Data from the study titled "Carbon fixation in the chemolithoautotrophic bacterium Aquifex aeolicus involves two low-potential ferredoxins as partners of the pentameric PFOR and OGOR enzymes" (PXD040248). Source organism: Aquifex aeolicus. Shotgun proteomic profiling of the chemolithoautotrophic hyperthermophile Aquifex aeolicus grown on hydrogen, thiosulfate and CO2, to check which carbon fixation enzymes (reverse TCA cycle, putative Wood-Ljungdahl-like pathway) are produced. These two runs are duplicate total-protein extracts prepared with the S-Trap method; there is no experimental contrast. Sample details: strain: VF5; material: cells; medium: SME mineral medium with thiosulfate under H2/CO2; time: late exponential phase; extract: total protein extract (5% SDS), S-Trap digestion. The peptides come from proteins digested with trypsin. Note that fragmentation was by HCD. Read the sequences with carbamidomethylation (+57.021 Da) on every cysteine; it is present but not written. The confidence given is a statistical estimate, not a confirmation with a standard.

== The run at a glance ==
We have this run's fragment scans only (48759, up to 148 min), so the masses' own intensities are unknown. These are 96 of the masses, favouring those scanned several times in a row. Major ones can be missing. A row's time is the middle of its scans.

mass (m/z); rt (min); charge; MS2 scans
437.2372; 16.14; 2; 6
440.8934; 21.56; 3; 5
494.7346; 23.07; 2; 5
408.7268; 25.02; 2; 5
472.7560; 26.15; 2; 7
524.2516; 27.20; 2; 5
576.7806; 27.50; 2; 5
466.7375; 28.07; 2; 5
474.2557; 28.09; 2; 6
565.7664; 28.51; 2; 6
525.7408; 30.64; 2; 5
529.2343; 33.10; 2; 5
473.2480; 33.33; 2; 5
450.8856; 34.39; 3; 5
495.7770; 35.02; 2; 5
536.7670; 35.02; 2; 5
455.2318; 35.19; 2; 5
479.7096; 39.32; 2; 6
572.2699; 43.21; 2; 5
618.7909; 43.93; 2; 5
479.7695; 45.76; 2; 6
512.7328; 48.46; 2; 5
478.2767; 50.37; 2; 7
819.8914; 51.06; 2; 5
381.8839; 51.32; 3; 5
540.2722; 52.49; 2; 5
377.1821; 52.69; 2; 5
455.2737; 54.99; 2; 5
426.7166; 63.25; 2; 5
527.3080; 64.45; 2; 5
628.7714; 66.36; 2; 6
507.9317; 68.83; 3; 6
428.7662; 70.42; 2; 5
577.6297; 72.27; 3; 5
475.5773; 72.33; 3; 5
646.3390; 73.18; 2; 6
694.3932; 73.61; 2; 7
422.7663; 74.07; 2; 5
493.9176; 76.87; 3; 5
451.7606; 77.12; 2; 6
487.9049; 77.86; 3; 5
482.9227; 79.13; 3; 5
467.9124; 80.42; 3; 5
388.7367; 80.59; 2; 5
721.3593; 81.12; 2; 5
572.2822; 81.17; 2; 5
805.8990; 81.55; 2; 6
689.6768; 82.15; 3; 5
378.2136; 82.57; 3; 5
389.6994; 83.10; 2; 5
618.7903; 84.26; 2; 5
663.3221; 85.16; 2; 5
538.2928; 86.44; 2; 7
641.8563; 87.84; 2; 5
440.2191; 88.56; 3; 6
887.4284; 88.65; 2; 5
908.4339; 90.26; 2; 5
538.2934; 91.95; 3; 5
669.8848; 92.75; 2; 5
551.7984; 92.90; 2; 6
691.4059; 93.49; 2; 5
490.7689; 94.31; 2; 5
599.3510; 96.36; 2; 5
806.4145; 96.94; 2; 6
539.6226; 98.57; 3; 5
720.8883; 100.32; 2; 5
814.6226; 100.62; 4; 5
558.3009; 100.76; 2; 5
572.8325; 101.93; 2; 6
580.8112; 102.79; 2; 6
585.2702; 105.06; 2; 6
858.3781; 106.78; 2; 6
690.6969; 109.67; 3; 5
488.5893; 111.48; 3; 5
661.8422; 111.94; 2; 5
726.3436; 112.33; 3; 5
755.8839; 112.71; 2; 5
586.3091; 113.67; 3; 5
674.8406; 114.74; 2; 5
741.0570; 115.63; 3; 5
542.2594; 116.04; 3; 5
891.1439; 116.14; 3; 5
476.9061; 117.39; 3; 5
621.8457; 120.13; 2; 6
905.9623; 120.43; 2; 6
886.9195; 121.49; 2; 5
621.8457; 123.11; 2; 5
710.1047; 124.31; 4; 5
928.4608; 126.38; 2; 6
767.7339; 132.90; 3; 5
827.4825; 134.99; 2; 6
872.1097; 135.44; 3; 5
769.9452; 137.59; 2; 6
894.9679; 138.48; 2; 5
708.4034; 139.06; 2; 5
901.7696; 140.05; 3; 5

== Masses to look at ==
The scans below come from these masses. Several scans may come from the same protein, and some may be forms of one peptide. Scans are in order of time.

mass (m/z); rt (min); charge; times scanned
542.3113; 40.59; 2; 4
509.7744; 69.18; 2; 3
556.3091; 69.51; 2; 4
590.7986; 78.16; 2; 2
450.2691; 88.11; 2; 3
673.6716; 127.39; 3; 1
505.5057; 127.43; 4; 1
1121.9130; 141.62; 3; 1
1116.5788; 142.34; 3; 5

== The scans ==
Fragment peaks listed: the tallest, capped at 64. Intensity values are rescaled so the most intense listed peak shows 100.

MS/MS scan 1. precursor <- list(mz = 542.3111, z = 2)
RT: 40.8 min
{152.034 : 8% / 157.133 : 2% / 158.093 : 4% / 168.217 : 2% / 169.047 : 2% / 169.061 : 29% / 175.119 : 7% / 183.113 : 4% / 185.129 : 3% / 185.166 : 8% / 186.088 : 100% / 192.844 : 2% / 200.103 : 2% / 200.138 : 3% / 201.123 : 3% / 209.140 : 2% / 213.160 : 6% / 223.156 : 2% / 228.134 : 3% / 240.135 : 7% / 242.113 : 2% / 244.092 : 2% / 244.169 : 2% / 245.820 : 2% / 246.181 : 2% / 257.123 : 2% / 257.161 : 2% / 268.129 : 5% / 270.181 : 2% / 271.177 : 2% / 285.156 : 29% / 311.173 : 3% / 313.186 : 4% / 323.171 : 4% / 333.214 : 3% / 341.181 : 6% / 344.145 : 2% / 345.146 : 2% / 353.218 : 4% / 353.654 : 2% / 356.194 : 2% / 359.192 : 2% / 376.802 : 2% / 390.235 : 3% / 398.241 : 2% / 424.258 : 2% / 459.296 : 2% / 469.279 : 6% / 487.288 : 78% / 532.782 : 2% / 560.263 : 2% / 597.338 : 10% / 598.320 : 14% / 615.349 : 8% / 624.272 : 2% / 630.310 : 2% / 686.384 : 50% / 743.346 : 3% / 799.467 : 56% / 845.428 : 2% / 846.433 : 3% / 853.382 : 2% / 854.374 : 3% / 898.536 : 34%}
Matched peaks:
157.133: int LA-CO
158.093: a2
169.061: b2-NH3
185.129: int LA
185.166: int VL-CO
186.088: b2
200.103: int AQ
200.138: int QV-CO
213.160: int VL
228.134: int QV
242.113: int PGS
246.181: y2
257.161: a3
268.129: b3-NH3
285.156: b3
313.186: int LAQ
333.214: y3
341.181: int PGSV
390.235: y4
398.241: b4
469.279: b5
487.288: y5
597.338: b6
598.320: y6-NH3
615.349: y6
686.384: y7
799.467: y8
898.536: y9
Rank 1: GQVLAQPGSVK
Posterior probability: 99%
Protein: Elongation factor Tu (tufA, O66429)

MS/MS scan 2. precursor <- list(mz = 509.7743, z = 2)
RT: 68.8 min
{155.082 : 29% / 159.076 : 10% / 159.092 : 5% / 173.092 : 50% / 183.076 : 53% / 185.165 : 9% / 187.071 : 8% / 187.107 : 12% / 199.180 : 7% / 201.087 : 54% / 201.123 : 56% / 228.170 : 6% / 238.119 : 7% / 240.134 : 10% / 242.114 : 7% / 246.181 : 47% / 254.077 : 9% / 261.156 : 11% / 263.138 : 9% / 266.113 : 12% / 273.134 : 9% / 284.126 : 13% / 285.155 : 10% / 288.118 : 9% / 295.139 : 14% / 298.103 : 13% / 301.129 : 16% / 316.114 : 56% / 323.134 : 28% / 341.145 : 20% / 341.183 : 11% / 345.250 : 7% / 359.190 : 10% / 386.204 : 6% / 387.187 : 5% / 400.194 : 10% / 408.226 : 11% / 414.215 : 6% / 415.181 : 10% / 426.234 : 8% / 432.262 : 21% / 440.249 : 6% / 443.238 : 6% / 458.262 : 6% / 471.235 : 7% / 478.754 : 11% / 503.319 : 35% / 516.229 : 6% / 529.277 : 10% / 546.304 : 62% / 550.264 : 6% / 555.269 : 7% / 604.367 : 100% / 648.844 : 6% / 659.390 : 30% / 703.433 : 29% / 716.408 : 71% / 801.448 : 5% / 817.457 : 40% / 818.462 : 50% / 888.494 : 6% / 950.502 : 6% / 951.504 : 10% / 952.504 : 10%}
Matched peaks:
159.076: int TG
173.092: a2
183.076: b2-H2O
187.071: int AD
201.087: b2
201.123: int VT
228.170: y2-H2O
246.181: y2
288.118: a3
298.103: b3-H2O
316.114: b3
345.250: y3
359.190: int VTGT
387.187: a4
415.181: b4
503.319: y5
516.229: b5
604.367: y6
703.433: y7
818.462: y8
Rank 1: [Formyl]-TADVTGTVVK
Posterior probability: 85%
Other contenders: EATGINWVK via the M+1 peak, 5%
Protein: Elongation factor Tu (tufA, O66429)

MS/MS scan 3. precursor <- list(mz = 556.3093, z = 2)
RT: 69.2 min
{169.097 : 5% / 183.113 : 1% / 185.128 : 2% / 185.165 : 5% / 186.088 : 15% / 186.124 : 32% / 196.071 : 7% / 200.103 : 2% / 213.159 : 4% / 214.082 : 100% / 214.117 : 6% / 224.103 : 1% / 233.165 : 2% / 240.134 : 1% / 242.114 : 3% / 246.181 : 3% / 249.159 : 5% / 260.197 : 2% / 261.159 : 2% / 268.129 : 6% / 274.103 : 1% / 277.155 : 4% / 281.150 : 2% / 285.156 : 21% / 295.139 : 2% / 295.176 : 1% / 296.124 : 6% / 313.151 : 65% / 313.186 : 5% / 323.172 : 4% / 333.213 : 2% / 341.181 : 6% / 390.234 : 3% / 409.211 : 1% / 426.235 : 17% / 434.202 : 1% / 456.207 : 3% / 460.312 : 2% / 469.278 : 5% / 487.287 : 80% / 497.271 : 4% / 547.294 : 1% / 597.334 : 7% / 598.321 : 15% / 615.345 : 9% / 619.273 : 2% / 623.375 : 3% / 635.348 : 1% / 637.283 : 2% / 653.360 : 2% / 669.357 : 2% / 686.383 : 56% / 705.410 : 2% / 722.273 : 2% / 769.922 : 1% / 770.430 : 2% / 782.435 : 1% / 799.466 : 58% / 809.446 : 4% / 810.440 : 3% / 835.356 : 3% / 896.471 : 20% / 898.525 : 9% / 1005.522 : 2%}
Compared with scan 1, the neutral mass is about 28.00 Da heavier. Shared peaks include scan 1's y2, y3, y4, y5, y6, y7 and y8. Moved by the same mass: scan 1's b2 to 214.082, b3 to 313.151, b4 to 426.235, b5 to 497.271.
Matched peaks:
185.128: int LA
185.165: int VL-CO
186.088: a2
196.071: b2-H2O
200.103: int AQ
213.159: int VL
214.082: b2
224.103: int PGS-H2O
242.114: int PGS
246.181: y2
285.156: a3
295.139: b3-H2O
296.124: b3-NH3
313.151: b3
313.186: int LAQ
333.213: y3
341.181: int PGSV
390.234: y4
409.211: b4-NH3
426.235: b4
469.278: y5-H2O
487.287: y5
497.271: b5
597.334: y6-H2O
598.321: y6-NH3
615.345: y6
669.357: y7-NH3
686.383: y7
782.435: y8-NH3
799.466: y8
Rank 1: [Formyl]-GQVLAQPGSVK
Posterior probability: 85%
Other contenders: another sequence or form, 15%
Protein: Elongation factor Tu (tufA, O66429)

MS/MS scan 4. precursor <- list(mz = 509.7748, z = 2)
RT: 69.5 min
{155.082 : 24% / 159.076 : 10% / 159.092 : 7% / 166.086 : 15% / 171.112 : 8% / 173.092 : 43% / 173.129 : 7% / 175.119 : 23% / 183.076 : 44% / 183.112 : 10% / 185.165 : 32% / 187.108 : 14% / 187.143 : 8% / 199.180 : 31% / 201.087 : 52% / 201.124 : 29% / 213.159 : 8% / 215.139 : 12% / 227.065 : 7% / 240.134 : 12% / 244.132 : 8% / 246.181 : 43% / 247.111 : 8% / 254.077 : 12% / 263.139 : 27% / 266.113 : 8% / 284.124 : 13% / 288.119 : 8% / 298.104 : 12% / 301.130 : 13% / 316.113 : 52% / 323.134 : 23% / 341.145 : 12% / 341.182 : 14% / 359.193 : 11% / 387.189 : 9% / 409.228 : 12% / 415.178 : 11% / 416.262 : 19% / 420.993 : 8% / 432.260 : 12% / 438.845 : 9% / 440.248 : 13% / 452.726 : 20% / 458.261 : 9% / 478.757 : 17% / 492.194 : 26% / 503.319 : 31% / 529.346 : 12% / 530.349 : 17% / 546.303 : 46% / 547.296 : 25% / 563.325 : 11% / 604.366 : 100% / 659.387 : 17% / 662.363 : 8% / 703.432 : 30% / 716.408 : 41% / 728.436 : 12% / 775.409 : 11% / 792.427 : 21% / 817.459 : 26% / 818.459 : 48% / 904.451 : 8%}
Same precursor as scan 2. Shared peaks include scan 2's b2, b3, b4, y2, y5, y6, y7 and y8.
Matched peaks:
173.092: a2
183.076: b2-H2O
201.087: b2
246.181: y2
288.119: a3
298.104: b3-H2O
316.113: b3
359.193: int VTGT
387.189: a4
415.178: b4
503.319: y5
604.366: y6
703.432: y7
818.459: y8
Rank 1: [Formyl]-TADVTGTVVK
Posterior probability: 85%
Other contenders: another sequence or form, 15%
Protein: Elongation factor Tu (tufA, O66429)

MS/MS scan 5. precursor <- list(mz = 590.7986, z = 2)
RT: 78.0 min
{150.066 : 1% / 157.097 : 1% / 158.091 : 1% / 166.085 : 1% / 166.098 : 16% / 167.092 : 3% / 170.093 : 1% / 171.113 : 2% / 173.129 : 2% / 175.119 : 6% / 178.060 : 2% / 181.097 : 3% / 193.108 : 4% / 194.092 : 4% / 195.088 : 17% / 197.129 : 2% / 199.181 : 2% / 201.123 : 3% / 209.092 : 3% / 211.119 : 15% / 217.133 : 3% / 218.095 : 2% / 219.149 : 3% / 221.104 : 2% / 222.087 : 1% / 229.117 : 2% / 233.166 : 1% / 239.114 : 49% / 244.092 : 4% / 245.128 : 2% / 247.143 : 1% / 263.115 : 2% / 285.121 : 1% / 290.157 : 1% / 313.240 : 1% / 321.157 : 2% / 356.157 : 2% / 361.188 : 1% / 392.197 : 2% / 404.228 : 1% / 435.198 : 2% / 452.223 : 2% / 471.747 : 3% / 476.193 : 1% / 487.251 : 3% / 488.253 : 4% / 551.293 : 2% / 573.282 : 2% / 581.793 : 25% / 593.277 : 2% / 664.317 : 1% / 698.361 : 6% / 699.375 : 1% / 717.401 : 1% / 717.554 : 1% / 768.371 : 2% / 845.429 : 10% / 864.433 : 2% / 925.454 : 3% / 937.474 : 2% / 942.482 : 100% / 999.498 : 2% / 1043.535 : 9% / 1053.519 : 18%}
Matched peaks:
158.091: y1-NH3
175.119: y1
211.119: a2
217.133: int PF-CO
219.149: int FV-CO
221.104: b2-H2O
239.114: b2
245.128: int PF
247.143: int FV
321.157: y2-NH3
361.188: int FVN
392.197: int PFF
435.198: y3-NH3
452.223: y3
471.747: y7^2
551.293: y4
581.793: parent-H2O^2
698.361: y5
768.371: int PFFVNY
845.429: y6
925.454: y7-NH3
942.482: y7
1043.535: y8
Rank 1: HTPFFVNYR
Posterior probability: 99%
Protein: Elongation factor Tu (tufA, O66429)

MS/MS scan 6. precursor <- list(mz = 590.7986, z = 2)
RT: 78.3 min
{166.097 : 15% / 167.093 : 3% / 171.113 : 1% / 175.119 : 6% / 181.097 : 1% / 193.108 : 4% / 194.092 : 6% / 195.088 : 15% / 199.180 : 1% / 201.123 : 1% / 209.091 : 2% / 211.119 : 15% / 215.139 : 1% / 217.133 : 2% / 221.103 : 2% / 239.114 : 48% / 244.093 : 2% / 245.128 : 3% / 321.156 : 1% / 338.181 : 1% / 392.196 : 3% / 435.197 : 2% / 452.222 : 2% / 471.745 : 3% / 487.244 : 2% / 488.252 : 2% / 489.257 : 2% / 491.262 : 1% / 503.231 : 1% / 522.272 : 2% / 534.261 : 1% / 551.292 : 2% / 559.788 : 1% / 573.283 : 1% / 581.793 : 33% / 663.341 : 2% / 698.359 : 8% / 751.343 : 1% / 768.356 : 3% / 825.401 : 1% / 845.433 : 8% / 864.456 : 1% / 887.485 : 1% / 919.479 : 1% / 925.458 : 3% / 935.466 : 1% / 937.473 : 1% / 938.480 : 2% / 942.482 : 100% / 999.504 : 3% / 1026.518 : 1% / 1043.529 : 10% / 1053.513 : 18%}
Same precursor as scan 5 and at about the same time. The peaks in common include scan 5's y1, y3, y4, y5, y6, y7, y7^2 and y8.
Matched peaks:
175.119: y1
211.119: a2
217.133: int PF-CO
221.103: b2-H2O
239.114: b2
245.128: int PF
321.156: y2-NH3
338.181: y2
392.196: int PFF
435.197: y3-NH3
452.222: y3
471.745: y7^2
491.262: int PFFV
522.272: y8^2
534.261: y4-NH3
551.292: y4
581.793: parent-H2O^2
698.359: y5
825.401: b7-H2O
845.433: y6
925.458: y7-NH3
942.482: y7
1043.529: y8
Rank 1: HTPFFVNYR
Posterior probability: 99%
Protein: Elongation factor Tu (tufA, O66429)

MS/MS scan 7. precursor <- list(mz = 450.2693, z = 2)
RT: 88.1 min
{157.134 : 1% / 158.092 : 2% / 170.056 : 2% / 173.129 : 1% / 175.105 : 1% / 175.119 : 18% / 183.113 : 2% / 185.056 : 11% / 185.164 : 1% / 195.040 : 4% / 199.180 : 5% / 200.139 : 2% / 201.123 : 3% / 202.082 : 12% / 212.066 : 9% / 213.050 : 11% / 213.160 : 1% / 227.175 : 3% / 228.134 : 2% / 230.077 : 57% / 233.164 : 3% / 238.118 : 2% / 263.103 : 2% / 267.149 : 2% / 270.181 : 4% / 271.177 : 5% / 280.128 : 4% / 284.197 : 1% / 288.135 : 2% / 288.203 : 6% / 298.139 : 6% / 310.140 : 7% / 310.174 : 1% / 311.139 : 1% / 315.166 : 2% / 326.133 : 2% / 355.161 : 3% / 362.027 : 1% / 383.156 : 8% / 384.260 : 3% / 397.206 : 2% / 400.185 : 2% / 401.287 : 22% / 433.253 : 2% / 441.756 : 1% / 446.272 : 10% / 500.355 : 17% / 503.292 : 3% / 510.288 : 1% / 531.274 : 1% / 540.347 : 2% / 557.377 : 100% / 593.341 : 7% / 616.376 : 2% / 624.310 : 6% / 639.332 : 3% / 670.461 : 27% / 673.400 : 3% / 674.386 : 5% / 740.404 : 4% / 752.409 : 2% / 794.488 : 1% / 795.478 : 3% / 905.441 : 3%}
Matched peaks:
158.092: y1-NH3
175.119: y1
185.164: int VL-CO
199.180: int LL-CO
200.139: int NI-CO
202.082: a2
212.066: b2-H2O
213.050: b2-NH3
213.160: int VL
227.175: int LL
228.134: int NI
230.077: b2
270.181: int IGV
271.177: y2-NH3
288.203: y2
315.166: a3
326.133: b3-NH3
383.156: b4-NH3
384.260: y3-NH3
400.185: b4
401.287: y3
441.756: parent-NH3^2
500.355: y4
540.347: y5-NH3
557.377: y5
670.461: y6
Rank 1: DNIGVLLR
Posterior probability: 99%
Protein: Elongation factor Tu (tufA, O66429)

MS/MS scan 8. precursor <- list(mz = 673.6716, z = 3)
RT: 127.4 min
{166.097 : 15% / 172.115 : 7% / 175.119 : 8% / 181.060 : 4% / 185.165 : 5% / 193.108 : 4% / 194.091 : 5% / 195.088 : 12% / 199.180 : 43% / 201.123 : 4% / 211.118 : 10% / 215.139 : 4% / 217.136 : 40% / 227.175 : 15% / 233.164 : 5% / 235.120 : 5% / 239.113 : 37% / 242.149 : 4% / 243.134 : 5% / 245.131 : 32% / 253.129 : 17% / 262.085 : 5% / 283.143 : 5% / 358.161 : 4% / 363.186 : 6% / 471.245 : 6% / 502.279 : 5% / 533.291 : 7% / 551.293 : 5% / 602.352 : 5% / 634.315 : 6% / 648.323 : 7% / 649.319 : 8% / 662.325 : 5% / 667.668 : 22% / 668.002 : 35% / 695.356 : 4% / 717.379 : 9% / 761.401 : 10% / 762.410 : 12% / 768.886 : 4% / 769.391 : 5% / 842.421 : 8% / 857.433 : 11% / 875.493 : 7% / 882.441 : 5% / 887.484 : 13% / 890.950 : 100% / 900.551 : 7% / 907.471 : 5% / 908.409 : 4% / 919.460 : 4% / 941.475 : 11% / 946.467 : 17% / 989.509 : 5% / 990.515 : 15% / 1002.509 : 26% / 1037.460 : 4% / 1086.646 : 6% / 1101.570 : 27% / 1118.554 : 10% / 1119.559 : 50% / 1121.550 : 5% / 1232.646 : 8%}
Compared with scan 5, this peptide measures about 838.41 Da heavier. Recurring here: scan 5's b2 and y1. Moved by the same mass, divided by the ion's charge: that scan's y7^2 to 890.950 (y13^2 here).
Matched peaks:
175.119: y1
211.118: a2
239.113: b2
667.668: parent-H2O^3
668.002: parent-NH3^3
695.356: y10^2
768.886: y11^2
769.391: y11^2 M+1
842.421: y12^2
857.433: y6
882.441: y13-NH3^2
890.950: y13^2
941.475: y14^2
Rank 1: HTPFFVNYRPQFYFR
Posterior probability: 99%
Protein: Elongation factor Tu (tufA, O66429)

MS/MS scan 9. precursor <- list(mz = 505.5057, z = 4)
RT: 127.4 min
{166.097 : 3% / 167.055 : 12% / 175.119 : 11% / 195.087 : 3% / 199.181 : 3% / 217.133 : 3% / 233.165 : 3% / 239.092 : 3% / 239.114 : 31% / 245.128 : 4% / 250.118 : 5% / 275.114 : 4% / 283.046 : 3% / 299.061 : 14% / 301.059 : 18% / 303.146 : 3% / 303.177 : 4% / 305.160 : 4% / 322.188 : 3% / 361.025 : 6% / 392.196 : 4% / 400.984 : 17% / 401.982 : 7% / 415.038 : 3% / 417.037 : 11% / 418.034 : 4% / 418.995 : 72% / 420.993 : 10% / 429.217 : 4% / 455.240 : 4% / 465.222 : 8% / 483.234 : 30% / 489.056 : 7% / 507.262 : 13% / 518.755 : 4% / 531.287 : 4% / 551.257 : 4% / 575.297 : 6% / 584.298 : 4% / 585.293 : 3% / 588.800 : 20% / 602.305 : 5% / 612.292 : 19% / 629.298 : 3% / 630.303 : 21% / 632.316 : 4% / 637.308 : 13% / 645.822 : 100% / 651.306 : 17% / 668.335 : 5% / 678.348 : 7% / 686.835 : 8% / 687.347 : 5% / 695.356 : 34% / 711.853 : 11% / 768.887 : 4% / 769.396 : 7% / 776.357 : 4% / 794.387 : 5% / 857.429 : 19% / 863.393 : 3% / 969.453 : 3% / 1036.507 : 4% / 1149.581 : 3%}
Same neutral mass as scan 8, at another charge and at about the same time. Shared peaks include that scan's b2, y1, y6, y10^2 and y11^2.
Matched peaks:
175.119: y1
217.133: int PF-CO
239.114: b2
245.128: int PF
305.160: y2-NH3
322.188: y2
392.196: int PFF
429.217: y6^2
455.240: a4
465.222: b4-H2O
483.234: b4
588.800: y8^2
602.305: a5
612.292: b5-H2O
630.303: b5
632.316: y4
637.308: y9-NH3^2
645.822: y9^2
695.356: y10^2
768.887: y11^2
857.429: y6
Rank 1: HTPFFVNYRPQFYFR
Posterior probability: 99%
Protein: Elongation factor Tu (tufA, O66429)

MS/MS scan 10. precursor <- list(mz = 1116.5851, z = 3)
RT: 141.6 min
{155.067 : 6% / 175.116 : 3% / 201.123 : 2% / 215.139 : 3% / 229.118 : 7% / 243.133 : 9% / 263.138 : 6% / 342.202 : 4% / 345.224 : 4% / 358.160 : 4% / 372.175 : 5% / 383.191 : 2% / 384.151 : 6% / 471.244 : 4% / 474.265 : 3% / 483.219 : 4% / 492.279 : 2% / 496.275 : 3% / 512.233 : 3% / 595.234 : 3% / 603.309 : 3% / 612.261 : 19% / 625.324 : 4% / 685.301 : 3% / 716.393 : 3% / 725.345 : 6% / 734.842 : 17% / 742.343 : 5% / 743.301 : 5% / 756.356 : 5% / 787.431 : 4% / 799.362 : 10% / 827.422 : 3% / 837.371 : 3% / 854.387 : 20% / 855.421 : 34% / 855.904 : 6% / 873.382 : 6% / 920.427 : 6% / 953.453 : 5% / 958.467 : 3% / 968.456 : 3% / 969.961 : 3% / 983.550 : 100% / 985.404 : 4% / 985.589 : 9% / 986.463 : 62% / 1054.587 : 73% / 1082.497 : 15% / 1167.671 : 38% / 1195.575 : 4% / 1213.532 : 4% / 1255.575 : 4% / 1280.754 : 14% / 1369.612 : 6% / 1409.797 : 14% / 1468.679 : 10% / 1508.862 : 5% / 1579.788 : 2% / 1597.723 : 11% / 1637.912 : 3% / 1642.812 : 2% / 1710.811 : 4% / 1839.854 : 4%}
Matched peaks:
175.116: y1
201.123: int VE-CO
215.139: int EL-CO
229.118: int VE
243.133: int EL
342.202: int VEL
345.224: y3
358.160: int EVE
372.175: int ELE
383.191: int PEGV
384.151: int PGDN
471.244: int VELE
474.265: y4
483.219: int PGDNV
492.279: y9^2
496.275: b5
512.233: int PEGVE
603.309: y5
612.261: int PGDNVE
625.324: b6
716.393: y6
756.356: b7
787.431: y7
855.421: b8
958.467: a9
968.456: b9-H2O
983.550: y9
986.463: b9
1054.587: y10
1167.671: y11
1255.575: b12
1280.754: y12
1369.612: b13
1409.797: y13
1468.679: b14
1508.862: y14
1597.723: b15
1637.912: y15
1710.811: b16
1839.854: b17
Rank 1: LPEGVEMVMPGDNVELEVELIAPVALEEGLR
Posterior probability: 80%
Other contenders: PLEGVEMVMPGDNVELEVELIAPVALEEGLR, 10%
Protein: Elongation factor Tu (tufA, O66429), if the peptide is right

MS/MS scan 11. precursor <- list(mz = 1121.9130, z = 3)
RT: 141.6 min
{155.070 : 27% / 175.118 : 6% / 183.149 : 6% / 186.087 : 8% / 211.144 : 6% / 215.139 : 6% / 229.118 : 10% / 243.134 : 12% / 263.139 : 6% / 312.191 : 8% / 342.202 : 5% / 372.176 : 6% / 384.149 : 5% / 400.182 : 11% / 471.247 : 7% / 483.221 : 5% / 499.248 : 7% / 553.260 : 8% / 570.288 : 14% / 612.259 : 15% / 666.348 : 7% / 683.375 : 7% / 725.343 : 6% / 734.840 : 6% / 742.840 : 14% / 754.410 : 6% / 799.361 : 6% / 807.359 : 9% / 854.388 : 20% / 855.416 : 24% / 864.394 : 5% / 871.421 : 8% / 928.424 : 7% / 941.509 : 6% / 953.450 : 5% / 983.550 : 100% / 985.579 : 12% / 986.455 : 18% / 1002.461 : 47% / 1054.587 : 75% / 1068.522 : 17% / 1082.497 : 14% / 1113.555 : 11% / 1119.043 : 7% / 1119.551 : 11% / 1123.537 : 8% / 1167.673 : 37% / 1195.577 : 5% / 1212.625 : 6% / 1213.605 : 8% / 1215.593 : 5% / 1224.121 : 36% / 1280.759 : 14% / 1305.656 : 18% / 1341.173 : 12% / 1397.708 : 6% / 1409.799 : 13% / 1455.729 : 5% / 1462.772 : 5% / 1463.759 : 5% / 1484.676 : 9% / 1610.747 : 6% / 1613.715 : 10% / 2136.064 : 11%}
Matched peaks:
175.118: y1
183.149: a2
211.144: b2
215.139: int EL-CO
229.118: int VE
243.134: int EL
312.191: a3
342.202: int VEL
372.176: int ELE
384.149: int PGDN
471.247: int VELE
483.221: int PGDNV
612.259: int PGDNVE
871.421: b8
983.550: y9
1002.461: b9
1054.587: y10
1167.673: y11
1280.759: y12
1409.799: y13
1484.676: b14
1613.715: b15
Rank 1: LPEGVEM[Oxidation]VMPGDNVELEVELIAPVALEEGLR
Posterior probability: 75%
Other contenders: LPEGVEMVM[Oxidation]PGDNVELEVELIAPVALEEGLR, 15%
Protein: Elongation factor Tu (tufA, O66429)
Probably mixed in: ANVDVAIAYPITPQSETMHLVGDLYAQGYVK (3+, m/z 1121.90): b2 186.087, b4 400.182, b5 499.248, b6 570.288, b7 683.375, b8 754.410, y8 941.509, y10 1113.555, y11 1212.625, y13 1462.772

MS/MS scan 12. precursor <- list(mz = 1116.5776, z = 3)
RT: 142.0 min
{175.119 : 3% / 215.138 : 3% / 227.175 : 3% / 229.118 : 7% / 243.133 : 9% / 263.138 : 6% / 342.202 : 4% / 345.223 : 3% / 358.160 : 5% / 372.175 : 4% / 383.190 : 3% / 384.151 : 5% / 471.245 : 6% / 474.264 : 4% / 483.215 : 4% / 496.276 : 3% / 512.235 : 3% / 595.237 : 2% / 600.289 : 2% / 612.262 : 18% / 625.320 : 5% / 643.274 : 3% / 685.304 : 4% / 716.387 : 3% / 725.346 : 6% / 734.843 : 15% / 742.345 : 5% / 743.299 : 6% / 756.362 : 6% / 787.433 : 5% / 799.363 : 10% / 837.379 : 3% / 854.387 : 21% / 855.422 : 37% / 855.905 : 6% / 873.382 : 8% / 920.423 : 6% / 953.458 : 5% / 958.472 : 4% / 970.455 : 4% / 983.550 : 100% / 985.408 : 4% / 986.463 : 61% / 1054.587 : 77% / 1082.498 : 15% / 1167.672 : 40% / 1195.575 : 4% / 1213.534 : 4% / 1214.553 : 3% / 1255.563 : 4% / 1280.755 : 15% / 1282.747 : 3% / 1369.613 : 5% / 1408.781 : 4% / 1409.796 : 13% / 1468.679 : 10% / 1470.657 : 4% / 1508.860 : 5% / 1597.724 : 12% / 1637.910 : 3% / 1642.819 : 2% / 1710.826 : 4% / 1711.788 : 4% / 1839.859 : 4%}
Matched peaks:
175.119: y1
215.138: int EL-CO
227.175: int LI
229.118: int VE
243.133: int EL
342.202: int VEL
345.223: y3
358.160: int EVE
372.175: int ELE
383.190: int PEGV
384.151: int PGDN
471.245: int VELE
474.264: y4
496.276: b5
512.235: int PEGVE
612.262: int PGDNVE
625.320: b6
643.274: int PEGVEM
716.387: y6
756.362: b7
787.433: y7
855.422: b8
958.472: a9
983.550: y9
986.463: b9
1054.587: y10
1167.672: y11
1255.563: b12
1280.755: y12
1369.613: b13
1409.796: y13
1468.679: b14
1508.860: y14
1597.724: b15
1637.910: y15
1710.826: b16
1839.859: b17
Rank 1: LPEGVEMVMPGDNVELEVELIAPVALEEGLR
Posterior probability: 85%
Other contenders: PLEGVEMVMPGDNVELEVELIAPVALEEGLR, 10%
Protein: Elongation factor Tu (tufA, O66429)

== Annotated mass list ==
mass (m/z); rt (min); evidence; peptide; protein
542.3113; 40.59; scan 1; GQVLAQPGSVK; tufA
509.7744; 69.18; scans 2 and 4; [Formyl]-TADVTGTVVK; tufA
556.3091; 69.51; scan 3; [Formyl]-GQVLAQPGSVK; tufA
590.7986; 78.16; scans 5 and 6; HTPFFVNYR; tufA
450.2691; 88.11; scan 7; DNIGVLLR; tufA
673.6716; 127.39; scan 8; HTPFFVNYRPQFYFR; tufA
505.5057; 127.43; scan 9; HTPFFVNYRPQFYFR; tufA
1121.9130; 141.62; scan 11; LPEGVEM[Oxidation]VMPGDNVELEVELIAPVALEEGLR (site uncertain); tufA
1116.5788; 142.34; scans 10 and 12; LPEGVEMVMPGDNVELEVELIAPVALEEGLR; tufA

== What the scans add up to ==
- Scans 1, 2, 3, 4, 5, 6, 7, 8, 9, 11 and 12: 6 peptides of Elongation factor Tu (tufA, O66429). These scans cover residues 283-290, 300-310 and 330-385 of its 405 residues. Scan 10 may belong here too.